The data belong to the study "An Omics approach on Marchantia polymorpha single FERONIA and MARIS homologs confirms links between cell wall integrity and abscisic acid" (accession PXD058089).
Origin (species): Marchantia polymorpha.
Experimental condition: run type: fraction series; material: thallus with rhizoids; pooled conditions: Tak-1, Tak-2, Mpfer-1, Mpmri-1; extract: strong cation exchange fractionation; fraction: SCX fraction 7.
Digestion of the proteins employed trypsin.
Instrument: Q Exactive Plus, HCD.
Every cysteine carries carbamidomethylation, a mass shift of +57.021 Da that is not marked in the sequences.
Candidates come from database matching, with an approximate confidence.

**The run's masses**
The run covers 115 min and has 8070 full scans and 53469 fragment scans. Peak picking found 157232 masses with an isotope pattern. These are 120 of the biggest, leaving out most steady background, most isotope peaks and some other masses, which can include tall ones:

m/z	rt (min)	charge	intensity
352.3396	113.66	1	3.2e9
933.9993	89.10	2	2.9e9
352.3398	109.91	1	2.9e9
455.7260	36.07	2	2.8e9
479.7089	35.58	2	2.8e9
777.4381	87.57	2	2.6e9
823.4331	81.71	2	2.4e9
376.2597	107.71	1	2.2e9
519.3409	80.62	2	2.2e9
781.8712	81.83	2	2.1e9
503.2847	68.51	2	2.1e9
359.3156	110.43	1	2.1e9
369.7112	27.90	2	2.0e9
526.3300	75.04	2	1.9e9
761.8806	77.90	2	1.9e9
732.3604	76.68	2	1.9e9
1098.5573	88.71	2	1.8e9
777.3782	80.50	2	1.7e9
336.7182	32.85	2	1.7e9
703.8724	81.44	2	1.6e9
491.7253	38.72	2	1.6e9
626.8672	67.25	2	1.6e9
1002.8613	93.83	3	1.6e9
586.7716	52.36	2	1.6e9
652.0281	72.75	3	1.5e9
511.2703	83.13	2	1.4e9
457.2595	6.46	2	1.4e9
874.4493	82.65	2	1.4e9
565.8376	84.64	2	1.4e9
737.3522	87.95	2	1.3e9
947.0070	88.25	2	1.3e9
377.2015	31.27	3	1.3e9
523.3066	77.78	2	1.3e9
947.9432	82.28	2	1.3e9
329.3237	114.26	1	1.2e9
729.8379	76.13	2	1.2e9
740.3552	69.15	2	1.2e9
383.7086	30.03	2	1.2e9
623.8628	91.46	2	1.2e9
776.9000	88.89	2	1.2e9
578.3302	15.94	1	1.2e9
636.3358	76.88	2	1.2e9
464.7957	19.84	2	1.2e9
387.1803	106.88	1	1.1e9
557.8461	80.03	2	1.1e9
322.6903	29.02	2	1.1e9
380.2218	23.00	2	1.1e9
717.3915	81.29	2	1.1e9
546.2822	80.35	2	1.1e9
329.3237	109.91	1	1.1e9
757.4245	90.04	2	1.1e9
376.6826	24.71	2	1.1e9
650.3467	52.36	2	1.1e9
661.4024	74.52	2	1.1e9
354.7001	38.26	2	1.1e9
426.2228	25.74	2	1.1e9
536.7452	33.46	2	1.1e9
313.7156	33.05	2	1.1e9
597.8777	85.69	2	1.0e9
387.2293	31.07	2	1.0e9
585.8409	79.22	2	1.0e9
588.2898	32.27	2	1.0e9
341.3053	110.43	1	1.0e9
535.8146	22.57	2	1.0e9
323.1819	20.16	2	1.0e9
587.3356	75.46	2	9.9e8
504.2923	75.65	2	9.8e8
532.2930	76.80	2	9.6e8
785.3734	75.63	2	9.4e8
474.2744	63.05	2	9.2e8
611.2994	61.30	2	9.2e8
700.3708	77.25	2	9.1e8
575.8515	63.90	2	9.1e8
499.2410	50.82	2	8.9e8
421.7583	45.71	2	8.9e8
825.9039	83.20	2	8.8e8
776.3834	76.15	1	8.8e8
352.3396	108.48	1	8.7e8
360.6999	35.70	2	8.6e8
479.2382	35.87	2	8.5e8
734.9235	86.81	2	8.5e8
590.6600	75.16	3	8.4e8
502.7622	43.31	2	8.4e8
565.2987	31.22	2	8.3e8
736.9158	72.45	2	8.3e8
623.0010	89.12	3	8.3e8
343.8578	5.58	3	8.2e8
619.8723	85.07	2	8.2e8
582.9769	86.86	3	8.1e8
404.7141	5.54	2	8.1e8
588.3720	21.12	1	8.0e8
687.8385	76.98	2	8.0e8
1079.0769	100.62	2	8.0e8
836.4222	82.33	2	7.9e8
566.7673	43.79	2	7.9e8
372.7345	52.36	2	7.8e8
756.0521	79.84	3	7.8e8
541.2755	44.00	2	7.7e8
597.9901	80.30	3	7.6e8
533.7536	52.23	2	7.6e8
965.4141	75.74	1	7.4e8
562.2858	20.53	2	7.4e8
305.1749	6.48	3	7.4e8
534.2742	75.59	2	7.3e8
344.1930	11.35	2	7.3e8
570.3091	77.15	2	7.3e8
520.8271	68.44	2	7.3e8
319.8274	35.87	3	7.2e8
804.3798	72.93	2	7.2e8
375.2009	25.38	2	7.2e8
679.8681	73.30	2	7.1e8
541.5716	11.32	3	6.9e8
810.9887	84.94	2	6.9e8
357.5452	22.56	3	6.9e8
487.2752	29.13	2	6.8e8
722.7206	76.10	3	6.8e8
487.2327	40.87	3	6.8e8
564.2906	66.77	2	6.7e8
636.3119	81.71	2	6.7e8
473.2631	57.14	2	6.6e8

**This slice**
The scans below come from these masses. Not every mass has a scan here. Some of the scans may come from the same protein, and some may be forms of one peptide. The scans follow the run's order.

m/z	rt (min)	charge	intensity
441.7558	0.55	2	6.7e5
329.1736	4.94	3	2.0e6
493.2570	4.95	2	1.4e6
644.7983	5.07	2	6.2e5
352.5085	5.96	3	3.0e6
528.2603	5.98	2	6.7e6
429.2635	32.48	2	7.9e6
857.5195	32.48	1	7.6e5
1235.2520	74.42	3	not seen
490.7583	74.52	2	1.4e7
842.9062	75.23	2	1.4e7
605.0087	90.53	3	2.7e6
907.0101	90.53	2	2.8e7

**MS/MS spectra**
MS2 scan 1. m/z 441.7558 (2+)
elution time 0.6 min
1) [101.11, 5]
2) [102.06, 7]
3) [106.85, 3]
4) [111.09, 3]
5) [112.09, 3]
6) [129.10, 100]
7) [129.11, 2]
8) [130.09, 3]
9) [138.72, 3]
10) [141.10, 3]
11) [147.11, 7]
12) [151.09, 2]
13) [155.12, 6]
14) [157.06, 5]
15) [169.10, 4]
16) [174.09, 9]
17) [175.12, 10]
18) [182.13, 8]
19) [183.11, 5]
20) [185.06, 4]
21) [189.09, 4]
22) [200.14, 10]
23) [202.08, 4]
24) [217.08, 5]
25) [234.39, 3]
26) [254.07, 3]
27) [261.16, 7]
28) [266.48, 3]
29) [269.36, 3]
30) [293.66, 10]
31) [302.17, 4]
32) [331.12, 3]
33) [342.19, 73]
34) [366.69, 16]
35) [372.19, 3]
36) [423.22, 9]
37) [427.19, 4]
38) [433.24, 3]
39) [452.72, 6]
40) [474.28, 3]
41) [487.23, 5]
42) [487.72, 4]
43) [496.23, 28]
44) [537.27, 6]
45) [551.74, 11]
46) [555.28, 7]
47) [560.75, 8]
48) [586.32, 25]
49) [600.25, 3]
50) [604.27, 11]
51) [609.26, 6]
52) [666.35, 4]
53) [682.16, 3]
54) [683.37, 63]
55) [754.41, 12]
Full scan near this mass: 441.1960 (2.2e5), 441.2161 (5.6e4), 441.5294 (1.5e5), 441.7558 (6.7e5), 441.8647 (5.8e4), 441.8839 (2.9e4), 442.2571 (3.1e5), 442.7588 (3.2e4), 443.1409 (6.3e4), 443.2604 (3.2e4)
Candidate peptides:
1. KAPPVENK: 99%
Fragment assignments: 147.11: y1, 261.16: y2, 586.32: y5, 293.66: y5++, 683.37: y6, 342.19: y6++, 754.41: y7, 200.14: b2, 129.10: y1-H2O, 130.09: y1-NH3, 372.19: y3-H2O, 666.35: y6-NH3, 182.13: b2-H2O, 183.11: b2-NH3, 101.11: a1, 433.24: precursor-NH3++, 141.10: int(AP-CO), 169.10: int(AP), 423.22: int(PPVE), 537.27: int(PPVEN), 102.06: E immonium

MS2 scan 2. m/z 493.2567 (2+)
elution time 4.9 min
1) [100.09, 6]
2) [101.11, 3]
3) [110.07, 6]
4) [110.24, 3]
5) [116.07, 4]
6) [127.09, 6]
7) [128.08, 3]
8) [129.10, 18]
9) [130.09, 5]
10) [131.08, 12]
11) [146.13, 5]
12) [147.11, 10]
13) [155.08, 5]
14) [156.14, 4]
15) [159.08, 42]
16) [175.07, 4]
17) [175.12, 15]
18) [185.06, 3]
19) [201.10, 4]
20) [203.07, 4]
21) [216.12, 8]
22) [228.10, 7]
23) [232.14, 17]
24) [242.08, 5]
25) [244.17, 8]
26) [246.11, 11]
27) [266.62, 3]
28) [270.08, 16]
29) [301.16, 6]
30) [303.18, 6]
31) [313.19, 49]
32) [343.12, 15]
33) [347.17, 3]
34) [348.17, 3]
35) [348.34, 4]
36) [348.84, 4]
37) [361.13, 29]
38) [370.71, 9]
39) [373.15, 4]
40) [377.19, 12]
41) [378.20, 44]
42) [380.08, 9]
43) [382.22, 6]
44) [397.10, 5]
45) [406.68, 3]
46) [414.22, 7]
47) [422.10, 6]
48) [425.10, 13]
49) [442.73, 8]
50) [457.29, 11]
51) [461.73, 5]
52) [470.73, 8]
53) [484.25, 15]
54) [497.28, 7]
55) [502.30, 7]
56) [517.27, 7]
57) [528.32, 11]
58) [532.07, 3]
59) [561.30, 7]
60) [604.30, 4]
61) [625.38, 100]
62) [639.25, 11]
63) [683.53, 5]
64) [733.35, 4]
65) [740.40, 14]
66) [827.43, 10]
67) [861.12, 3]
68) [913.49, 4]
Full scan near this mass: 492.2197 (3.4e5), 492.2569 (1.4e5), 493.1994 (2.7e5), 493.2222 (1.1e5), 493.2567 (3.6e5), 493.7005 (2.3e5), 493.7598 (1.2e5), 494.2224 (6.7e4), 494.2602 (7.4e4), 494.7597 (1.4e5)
Candidate peptides:
1. TGSDPAGRPK: 99%
Fragment assignments: 147.11: y1, 244.17: y2, 457.29: y4, 528.32: y5, 625.38: y6, 313.19: y6++, 740.40: y7, 370.71: y7++, 827.43: y8, 414.22: y8++, 442.73: y9++, 159.08: b2, 246.11: b3, 361.13: b4, 129.10: y1-H2O, 130.09: y1-NH3, 228.10: b3-H2O, 343.12: b4-H2O, 131.08: a2, 484.25: precursor-H2O++, 175.07: int(SD-CO), 185.06: int(SD-H2O), 203.07: int(SD), 382.22: int(PAGR), 101.11: K immonium

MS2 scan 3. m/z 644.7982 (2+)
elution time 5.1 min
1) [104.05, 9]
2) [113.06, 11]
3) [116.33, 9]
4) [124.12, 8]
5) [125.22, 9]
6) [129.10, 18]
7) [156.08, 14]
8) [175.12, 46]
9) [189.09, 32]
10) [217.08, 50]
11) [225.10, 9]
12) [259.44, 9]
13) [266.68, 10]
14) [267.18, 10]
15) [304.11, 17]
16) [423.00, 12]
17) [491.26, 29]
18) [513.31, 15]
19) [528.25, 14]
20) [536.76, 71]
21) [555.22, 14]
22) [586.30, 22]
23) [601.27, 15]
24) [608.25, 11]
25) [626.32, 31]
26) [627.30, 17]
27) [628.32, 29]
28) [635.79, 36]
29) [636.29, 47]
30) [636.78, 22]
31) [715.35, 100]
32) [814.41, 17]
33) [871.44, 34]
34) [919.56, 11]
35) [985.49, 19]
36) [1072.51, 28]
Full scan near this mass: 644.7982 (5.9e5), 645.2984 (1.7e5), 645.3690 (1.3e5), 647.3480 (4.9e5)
Candidate peptides:
1. SESNGVSHSTQR: 99%
Fragment assignments: 175.12: y1, 491.26: y4, 628.32: y5, 715.35: y6, 814.41: y7, 871.44: y8, 985.49: y9, 1072.51: y10, 536.76: y10++, 601.27: y11++, 217.08: b2, 304.11: b3, 528.25: y10-NH3++, 189.09: a2, 635.79: precursor-H2O++, 636.29: precursor-NH3++, 225.10: int(SH)

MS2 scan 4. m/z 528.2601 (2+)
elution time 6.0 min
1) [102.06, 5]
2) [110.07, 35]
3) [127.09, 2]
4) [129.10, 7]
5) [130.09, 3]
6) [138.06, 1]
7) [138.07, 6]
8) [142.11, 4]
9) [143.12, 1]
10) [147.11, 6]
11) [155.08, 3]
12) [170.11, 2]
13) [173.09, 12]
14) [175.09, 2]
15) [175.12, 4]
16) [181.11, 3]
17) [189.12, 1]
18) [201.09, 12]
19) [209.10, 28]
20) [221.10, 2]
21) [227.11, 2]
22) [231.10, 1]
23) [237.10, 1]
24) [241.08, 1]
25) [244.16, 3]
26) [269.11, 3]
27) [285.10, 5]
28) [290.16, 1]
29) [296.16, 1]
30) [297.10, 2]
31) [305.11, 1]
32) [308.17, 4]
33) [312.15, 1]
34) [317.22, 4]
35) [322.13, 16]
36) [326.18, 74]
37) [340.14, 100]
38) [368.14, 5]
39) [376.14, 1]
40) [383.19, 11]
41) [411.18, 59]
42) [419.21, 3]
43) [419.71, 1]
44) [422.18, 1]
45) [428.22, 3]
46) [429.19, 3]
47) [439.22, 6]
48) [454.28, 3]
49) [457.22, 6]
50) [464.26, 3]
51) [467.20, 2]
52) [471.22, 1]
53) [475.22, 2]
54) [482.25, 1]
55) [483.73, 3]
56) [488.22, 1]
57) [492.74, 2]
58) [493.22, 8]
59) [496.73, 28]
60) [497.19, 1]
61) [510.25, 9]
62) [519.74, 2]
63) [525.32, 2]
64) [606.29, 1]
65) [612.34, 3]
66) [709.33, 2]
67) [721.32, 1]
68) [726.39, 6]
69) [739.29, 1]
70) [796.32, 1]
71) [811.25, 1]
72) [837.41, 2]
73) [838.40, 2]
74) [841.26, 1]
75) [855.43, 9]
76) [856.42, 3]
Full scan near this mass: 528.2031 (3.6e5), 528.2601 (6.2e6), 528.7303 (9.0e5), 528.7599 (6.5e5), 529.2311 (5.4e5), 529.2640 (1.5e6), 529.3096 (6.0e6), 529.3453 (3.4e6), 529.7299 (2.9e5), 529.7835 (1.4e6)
Candidate peptides:
1. AEENSAHGLK: 99%
Fragment assignments: 147.11: y1, 317.22: y3, 454.28: y4, 525.32: y5, 612.34: y6, 726.39: y7, 855.43: y8, 428.22: y8++, 492.74: y9++, 201.09: b2, 739.29: b7, 796.32: b8, 129.10: y1-H2O, 130.09: y1-NH3, 837.41: y8-H2O, 838.40: y8-NH3, 419.21: y8-H2O++, 419.71: y8-NH3++, 483.73: y9-H2O++, 173.09: a2, 519.74: precursor-NH3++, 308.17: int(HGL), 102.06: E immonium, 110.07: H immonium

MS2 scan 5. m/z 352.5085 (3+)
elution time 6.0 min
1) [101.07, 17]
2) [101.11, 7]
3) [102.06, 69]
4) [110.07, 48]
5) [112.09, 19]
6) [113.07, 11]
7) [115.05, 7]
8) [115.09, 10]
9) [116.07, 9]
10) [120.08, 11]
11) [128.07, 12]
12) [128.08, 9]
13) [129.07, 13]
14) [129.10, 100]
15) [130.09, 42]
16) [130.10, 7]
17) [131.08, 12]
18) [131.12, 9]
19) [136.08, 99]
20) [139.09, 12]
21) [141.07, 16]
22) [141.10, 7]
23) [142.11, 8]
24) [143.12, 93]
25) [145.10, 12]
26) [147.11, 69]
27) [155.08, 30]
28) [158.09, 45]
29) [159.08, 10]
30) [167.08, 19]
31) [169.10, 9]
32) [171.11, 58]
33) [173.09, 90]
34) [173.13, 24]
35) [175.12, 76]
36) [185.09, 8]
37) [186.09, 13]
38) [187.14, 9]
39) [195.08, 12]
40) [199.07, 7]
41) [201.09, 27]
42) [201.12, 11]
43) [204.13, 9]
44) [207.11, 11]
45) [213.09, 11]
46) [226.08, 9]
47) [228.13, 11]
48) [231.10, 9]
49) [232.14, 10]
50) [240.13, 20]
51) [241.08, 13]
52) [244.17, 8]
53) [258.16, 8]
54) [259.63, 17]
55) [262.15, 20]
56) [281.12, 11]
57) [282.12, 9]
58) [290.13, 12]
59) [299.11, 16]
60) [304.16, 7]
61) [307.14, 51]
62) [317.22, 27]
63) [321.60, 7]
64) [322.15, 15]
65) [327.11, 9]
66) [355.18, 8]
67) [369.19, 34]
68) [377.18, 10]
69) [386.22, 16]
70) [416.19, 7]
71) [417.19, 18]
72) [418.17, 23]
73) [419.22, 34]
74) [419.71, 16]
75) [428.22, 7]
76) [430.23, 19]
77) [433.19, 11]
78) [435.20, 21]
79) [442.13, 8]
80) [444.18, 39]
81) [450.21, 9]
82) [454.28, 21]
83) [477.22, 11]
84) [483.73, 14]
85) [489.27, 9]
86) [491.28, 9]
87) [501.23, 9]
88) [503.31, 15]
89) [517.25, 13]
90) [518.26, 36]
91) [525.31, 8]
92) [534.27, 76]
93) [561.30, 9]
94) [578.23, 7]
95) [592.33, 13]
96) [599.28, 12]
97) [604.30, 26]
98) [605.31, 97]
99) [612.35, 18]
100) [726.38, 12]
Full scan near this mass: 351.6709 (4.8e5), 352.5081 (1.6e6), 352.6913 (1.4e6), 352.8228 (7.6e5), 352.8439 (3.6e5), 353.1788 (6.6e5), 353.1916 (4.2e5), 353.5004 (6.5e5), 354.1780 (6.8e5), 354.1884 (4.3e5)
Same neutral mass as scan 4, in a different charge state and at about the same time. The peaks in common include that scan's b2, y1, y3, y4, y5, y6, y7 and y8++.
Candidate peptides:
1. AEENSAHGLK: 99%
Fragment assignments: 147.11: y1, 317.22: y3, 454.28: y4, 525.31: y5, 612.35: y6, 726.38: y7, 428.22: y8++, 201.09: b2, 129.10: y1-H2O, 130.09: y1-NH3, 355.18: y7-NH3++, 419.22: y8-H2O++, 483.73: y9-H2O++, 173.09: a2, 101.11: K immonium, 102.06: E immonium, 110.07: H immonium

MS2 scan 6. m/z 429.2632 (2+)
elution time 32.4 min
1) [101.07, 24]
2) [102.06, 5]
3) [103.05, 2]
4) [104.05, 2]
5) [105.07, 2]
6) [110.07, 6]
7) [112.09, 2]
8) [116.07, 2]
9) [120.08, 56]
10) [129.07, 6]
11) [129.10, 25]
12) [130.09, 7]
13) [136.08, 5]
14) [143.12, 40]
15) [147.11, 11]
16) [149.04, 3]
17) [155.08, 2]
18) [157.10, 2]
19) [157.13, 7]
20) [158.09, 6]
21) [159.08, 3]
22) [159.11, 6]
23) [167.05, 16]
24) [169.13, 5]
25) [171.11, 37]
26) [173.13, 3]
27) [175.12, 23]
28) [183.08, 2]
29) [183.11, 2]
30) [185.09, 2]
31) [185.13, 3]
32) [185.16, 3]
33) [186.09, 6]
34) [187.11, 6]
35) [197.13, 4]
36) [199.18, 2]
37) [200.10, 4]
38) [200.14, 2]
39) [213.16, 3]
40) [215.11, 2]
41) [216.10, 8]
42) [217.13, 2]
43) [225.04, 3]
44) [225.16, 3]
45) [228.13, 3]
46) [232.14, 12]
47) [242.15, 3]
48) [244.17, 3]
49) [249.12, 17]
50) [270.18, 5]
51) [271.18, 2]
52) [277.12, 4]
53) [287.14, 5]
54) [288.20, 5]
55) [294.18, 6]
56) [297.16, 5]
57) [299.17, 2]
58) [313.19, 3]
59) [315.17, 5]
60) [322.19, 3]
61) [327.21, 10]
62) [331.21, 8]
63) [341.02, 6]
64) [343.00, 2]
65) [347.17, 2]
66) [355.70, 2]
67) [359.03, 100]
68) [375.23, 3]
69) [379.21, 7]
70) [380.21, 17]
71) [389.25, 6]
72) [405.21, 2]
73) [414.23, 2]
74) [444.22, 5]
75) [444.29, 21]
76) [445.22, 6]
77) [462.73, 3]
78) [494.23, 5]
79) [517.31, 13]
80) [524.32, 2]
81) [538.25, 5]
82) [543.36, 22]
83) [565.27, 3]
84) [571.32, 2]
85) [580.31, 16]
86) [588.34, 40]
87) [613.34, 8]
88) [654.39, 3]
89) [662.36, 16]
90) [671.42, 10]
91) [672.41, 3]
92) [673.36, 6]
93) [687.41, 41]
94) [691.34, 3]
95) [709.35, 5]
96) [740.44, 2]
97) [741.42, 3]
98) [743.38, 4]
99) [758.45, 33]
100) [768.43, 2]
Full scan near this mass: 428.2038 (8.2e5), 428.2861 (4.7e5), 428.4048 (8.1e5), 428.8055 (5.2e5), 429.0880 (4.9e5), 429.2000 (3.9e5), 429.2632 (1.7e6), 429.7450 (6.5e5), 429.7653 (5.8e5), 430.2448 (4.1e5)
Candidate peptides:
1. VAVAQTLR: 99%
Fragment assignments: 175.12: y1, 288.20: y2, 389.25: y3, 517.31: y4, 588.34: y5, 687.41: y6, 758.45: y7, 171.11: b2, 270.18: b3, 158.09: y1-NH3, 271.18: y2-NH3, 571.32: y5-NH3, 740.44: y7-H2O, 741.42: y7-NH3, 143.12: a2, 242.15: int(AVA), 299.17: int(VAQ), 414.23: int(AQTL), 101.07: Q immonium, 112.09: R-NH3 immonium

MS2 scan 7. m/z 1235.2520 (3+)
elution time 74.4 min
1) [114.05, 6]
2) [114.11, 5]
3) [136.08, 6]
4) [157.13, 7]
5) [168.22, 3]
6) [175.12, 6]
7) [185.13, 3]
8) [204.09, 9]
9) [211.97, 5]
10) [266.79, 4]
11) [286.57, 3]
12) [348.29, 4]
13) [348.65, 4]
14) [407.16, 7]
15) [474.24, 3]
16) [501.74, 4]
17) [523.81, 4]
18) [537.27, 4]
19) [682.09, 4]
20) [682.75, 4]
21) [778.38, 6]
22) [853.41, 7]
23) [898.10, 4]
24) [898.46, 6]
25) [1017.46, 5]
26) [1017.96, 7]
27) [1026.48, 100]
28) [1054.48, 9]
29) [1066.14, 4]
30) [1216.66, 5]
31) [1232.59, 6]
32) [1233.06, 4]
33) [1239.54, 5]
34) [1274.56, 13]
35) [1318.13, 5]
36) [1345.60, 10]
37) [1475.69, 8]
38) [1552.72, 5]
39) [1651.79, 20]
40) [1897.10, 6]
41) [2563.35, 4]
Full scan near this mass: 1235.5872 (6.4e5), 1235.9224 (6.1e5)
Candidate peptides:
1. AIYDQYGEEGLKGQVPPQGAQQAGYSNGGTTNTFR at M+1: 85%
Fragment assignments: 175.12: y1, 537.27: y4, 853.41: y8, 1054.48: y10, 1274.56: y12, 1345.60: y13, 1026.48: y20++, 1232.59: y24++, 185.13: b2, 1239.54: b11, 1552.72: b14, 1651.79: b15, 778.38: y7-H2O, 1017.46: y20-H2O++, 1017.96: y20-NH3++, 157.13: a2, 407.16: int(YDQ), 136.08: Y immonium

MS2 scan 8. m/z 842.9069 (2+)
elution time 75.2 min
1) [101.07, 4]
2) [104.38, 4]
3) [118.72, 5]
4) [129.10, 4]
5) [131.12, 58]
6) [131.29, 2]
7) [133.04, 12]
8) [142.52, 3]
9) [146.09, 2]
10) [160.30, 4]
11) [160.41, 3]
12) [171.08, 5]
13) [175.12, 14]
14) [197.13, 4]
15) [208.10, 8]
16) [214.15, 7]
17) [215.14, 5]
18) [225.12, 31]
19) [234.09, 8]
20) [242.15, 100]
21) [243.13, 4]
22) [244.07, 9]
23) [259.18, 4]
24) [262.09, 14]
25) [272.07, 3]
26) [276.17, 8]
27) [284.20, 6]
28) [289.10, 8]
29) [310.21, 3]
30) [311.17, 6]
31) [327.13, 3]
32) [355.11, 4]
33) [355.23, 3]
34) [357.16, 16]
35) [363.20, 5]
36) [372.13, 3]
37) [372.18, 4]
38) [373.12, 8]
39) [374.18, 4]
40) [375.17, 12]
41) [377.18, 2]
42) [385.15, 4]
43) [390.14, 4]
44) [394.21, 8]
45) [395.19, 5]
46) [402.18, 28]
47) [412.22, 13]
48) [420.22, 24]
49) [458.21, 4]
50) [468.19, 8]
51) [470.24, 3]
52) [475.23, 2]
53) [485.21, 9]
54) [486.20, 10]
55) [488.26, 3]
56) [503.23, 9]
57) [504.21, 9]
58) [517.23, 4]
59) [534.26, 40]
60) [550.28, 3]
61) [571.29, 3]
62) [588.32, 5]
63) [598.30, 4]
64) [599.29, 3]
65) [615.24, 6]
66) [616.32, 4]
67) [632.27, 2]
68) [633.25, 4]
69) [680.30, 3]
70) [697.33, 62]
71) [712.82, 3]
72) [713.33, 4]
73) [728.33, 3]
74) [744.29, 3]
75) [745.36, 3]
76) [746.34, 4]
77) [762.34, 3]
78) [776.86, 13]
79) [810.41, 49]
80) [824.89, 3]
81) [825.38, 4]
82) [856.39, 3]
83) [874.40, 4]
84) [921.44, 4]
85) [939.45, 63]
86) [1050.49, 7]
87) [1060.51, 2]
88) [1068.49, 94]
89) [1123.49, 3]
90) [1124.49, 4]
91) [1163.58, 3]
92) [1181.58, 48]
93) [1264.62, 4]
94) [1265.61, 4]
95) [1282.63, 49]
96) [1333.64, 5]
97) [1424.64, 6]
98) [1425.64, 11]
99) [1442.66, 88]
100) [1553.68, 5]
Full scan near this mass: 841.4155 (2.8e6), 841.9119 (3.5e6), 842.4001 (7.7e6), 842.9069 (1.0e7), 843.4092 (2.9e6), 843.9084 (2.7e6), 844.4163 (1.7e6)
Candidate peptides:
1. LQCTLEELYNGSTR at M+1: 99%
Fragment assignments: 175.12: y1, 276.17: y2, 363.20: y3, 420.22: y4, 534.26: y5, 697.33: y6, 810.41: y7, 939.45: y8, 1068.49: y9, 1181.58: y10, 1282.63: y11, 1442.66: y12, 242.15: b2, 402.18: b3, 503.23: b4, 874.40: b7, 517.23: y5-NH3, 680.30: y6-NH3, 921.44: y8-H2O, 1050.49: y9-H2O, 1264.62: y11-H2O, 1424.64: y12-H2O, 1425.64: y12-NH3, 712.82: y12-H2O++, 1553.68: y13-NH3, 776.86: y13-H2O++, 225.12: b2-NH3, 385.15: b3-NH3, 485.21: b4-H2O, 486.20: b4-NH3, 598.30: b5-H2O, 728.33: b6-NH3, 856.39: b7-H2O, 214.15: a2, 374.18: a3, 475.23: a4, 197.13: int(TL-H2O), 215.14: int(TL), 234.09: int(CT-CO), 244.07: int(CT-H2O), 262.09: int(CT), 289.10: int(QC), 357.16: int(CTL-H2O), 372.13: int(QCT-H2O), 372.18: int(LEE), 375.17: int(CTL), 390.14: int(QCT), 504.21: int(CTLE), 101.07: Q immonium, 133.04: C(cam) immonium, 713.33: y12-H2O++ isotope, 1265.61: y11-H2O isotope

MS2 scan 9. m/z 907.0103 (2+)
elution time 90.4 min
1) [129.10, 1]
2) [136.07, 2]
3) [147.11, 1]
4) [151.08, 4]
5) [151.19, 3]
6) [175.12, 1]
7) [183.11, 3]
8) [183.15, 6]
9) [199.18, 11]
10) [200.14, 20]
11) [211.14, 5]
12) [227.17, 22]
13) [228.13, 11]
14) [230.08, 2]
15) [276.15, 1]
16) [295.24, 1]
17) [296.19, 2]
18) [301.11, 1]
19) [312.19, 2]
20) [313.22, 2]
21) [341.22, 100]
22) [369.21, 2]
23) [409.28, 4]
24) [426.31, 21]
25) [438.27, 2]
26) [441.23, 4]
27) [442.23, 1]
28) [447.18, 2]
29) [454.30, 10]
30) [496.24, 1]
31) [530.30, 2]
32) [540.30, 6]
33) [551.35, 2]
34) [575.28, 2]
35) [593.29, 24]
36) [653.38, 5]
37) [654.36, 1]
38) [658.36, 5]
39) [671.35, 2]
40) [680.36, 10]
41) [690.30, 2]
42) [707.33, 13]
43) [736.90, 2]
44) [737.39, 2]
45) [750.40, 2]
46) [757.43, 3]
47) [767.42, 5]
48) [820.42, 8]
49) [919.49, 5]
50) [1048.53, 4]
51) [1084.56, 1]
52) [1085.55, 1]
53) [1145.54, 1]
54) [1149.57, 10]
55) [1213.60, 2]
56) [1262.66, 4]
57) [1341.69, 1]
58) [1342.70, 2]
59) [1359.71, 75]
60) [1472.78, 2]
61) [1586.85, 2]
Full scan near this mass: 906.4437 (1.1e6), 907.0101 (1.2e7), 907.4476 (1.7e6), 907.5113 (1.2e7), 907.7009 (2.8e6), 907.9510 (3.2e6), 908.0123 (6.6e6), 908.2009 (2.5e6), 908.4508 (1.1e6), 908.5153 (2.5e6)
Candidate peptides:
1. LLNIPITEVINPGYEK: 99%
Fragment assignments: 147.11: y1, 276.15: y2, 496.24: y4, 593.29: y5, 707.33: y6, 820.42: y7, 919.49: y8, 1048.53: y9, 1149.57: y10, 1262.66: y11, 1359.71: y12, 680.36: y12++, 1472.78: y13, 736.90: y13++, 1586.85: y14, 227.17: b2, 341.22: b3, 454.30: b4, 551.35: b5, 129.10: y1-H2O, 575.28: y5-H2O, 690.30: y6-NH3, 1341.69: y12-H2O, 671.35: y12-H2O++, 199.18: a2, 313.22: a3, 426.31: a4, 183.15: int(IP-CO), 200.14: int(LN-CO), 211.14: int(IP), 228.13: int(LN), 312.19: int(PIT), 438.27: int(LNIP), 441.23: int(PITE), 447.18: int(PGYE), 540.30: int(PITEV), 653.38: int(PITEVI), 136.07: Y immonium, 737.39: y13++ isotope, 1342.70: y12-H2O isotope

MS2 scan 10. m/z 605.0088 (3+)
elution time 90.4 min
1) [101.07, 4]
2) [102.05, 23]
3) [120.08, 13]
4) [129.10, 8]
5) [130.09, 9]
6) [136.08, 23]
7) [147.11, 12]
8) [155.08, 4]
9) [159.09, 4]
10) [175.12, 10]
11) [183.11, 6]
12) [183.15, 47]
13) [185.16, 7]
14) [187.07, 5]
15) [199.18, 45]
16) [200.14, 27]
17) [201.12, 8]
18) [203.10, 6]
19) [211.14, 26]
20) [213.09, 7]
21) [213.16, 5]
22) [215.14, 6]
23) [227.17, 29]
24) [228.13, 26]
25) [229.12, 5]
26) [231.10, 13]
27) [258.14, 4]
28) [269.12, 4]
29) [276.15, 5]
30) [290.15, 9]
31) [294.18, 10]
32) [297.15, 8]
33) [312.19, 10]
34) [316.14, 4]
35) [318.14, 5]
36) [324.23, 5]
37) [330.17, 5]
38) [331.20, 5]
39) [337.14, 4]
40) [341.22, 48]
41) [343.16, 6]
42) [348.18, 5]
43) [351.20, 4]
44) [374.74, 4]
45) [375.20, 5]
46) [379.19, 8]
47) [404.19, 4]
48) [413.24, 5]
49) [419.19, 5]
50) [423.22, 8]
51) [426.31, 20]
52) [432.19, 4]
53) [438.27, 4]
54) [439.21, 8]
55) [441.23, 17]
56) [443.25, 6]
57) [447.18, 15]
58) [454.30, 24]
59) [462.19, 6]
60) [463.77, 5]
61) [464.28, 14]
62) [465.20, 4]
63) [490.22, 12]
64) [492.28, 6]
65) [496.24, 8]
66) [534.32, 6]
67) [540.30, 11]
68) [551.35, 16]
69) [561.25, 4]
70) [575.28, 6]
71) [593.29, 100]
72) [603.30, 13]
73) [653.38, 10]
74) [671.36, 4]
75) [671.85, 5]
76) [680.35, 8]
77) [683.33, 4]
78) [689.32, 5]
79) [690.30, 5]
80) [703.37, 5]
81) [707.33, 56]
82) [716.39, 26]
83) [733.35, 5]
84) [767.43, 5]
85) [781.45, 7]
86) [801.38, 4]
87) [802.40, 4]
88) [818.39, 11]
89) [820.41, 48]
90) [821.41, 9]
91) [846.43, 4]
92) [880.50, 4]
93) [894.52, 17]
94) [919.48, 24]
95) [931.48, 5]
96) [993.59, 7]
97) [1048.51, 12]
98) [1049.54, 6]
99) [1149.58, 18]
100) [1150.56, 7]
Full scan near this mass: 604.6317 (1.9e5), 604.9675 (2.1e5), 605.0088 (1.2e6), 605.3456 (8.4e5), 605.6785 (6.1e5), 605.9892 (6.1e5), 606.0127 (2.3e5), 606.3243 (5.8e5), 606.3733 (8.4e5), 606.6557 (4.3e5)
Same neutral mass as scan 9, in a different charge state and at about the same time. Shared peaks include scan 9's y2, y4, y5, y6, y7, y8, y10 and y12++.
Candidate peptides:
1. LLNIPITEVINPGYEK: 99%
Fragment assignments: 147.11: y1, 276.15: y2, 439.21: y3, 496.24: y4, 593.29: y5, 297.15: y5++, 707.33: y6, 820.41: y7, 919.48: y8, 1149.58: y10, 680.35: y12++, 227.17: b2, 341.22: b3, 454.30: b4, 551.35: b5, 894.52: b8, 993.59: b9, 129.10: y1-H2O, 130.09: y1-NH3, 258.14: y2-H2O, 575.28: y5-H2O, 689.32: y6-H2O, 690.30: y6-NH3, 802.40: y7-H2O, 671.36: y12-H2O++, 534.32: b5-NH3, 199.18: a2, 426.31: a4, 155.08: int(PG), 183.15: int(IP-CO), 185.16: int(VI-CO), 200.14: int(LN-CO), 201.12: int(EV-CO), 203.10: int(TE-CO), 211.14: int(IP), 213.09: int(TE-H2O), 213.16: int(VI), 215.14: int(IT), 228.13: int(LN), 229.12: int(EV), 231.10: int(TE), 269.12: int(NPG), 294.18: int(PIT-H2O), 312.19: int(PIT), 318.14: int(PGY), 324.23: int(IPI), 330.17: int(TEV), 432.19: int(NPGY), 438.27: int(LNIP), 441.23: int(PITE), 443.25: int(ITEV), 447.18: int(PGYE), 540.30: int(PITEV), 653.38: int(PITEVI), 102.05: E immonium, 136.08: Y immonium, 671.85: y12-H2O++ isotope
Looks chimeric with: EEGYFAALLDGNLANSK [z=3] - 348.18: y3, 703.37: y7, 818.39: y8, 931.48: y9

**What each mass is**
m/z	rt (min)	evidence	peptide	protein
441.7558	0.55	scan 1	KAPPVENK	J domain-containing protein (A0A176WRH1)
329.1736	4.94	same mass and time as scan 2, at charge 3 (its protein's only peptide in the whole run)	TGSDPAGRPK	Hydroxyproline O-arabinosyltransferase-like domain-containing protein (A0AAF6AP79) (rests on one peptide)
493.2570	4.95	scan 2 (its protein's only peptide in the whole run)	TGSDPAGRPK	Hydroxyproline O-arabinosyltransferase-like domain-containing protein (A0AAF6AP79) (rests on one peptide)
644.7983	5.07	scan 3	SESNGVSHSTQR	Uncharacterized protein (A0A176WGG4)
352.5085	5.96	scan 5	AEENSAHGLK	Uncharacterized protein (A0A176WGG4)
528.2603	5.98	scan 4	AEENSAHGLK	Uncharacterized protein (A0A176WGG4)
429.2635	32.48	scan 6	VAVAQTLR	Uncharacterized protein (A0A176WGG4)
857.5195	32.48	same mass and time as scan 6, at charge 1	VAVAQTLR	Uncharacterized protein (A0A176WGG4)
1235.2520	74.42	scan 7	AIYDQYGEEGLKGQVPPQGAQQAGYSNGGTTNTFR at M+1	J domain-containing protein (A0A176WRH1)
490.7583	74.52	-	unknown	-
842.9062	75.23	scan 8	LQCTLEELYNGSTR at M+1	J domain-containing protein (A0A176WRH1)
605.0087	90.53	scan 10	LLNIPITEVINPGYEK	J domain-containing protein (A0A176WRH1)
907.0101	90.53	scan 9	LLNIPITEVINPGYEK	J domain-containing protein (A0A176WRH1)

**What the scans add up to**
- Scans 1, 7, 8, 9 and 10: 4 peptides of J domain-containing protein (AXG93_1550s1170, A0A176WRH1). These scans cover residues 273-307, 373-394 and 492-507 of its 554 residues.
- Scans 3, 4, 5 and 6: 3 peptides of Uncharacterized protein (AXG93_2912s1590, A0A176WGG4). These scans cover residues 326-337, 1210-1219 and 1574-1581 of its 2914 residues.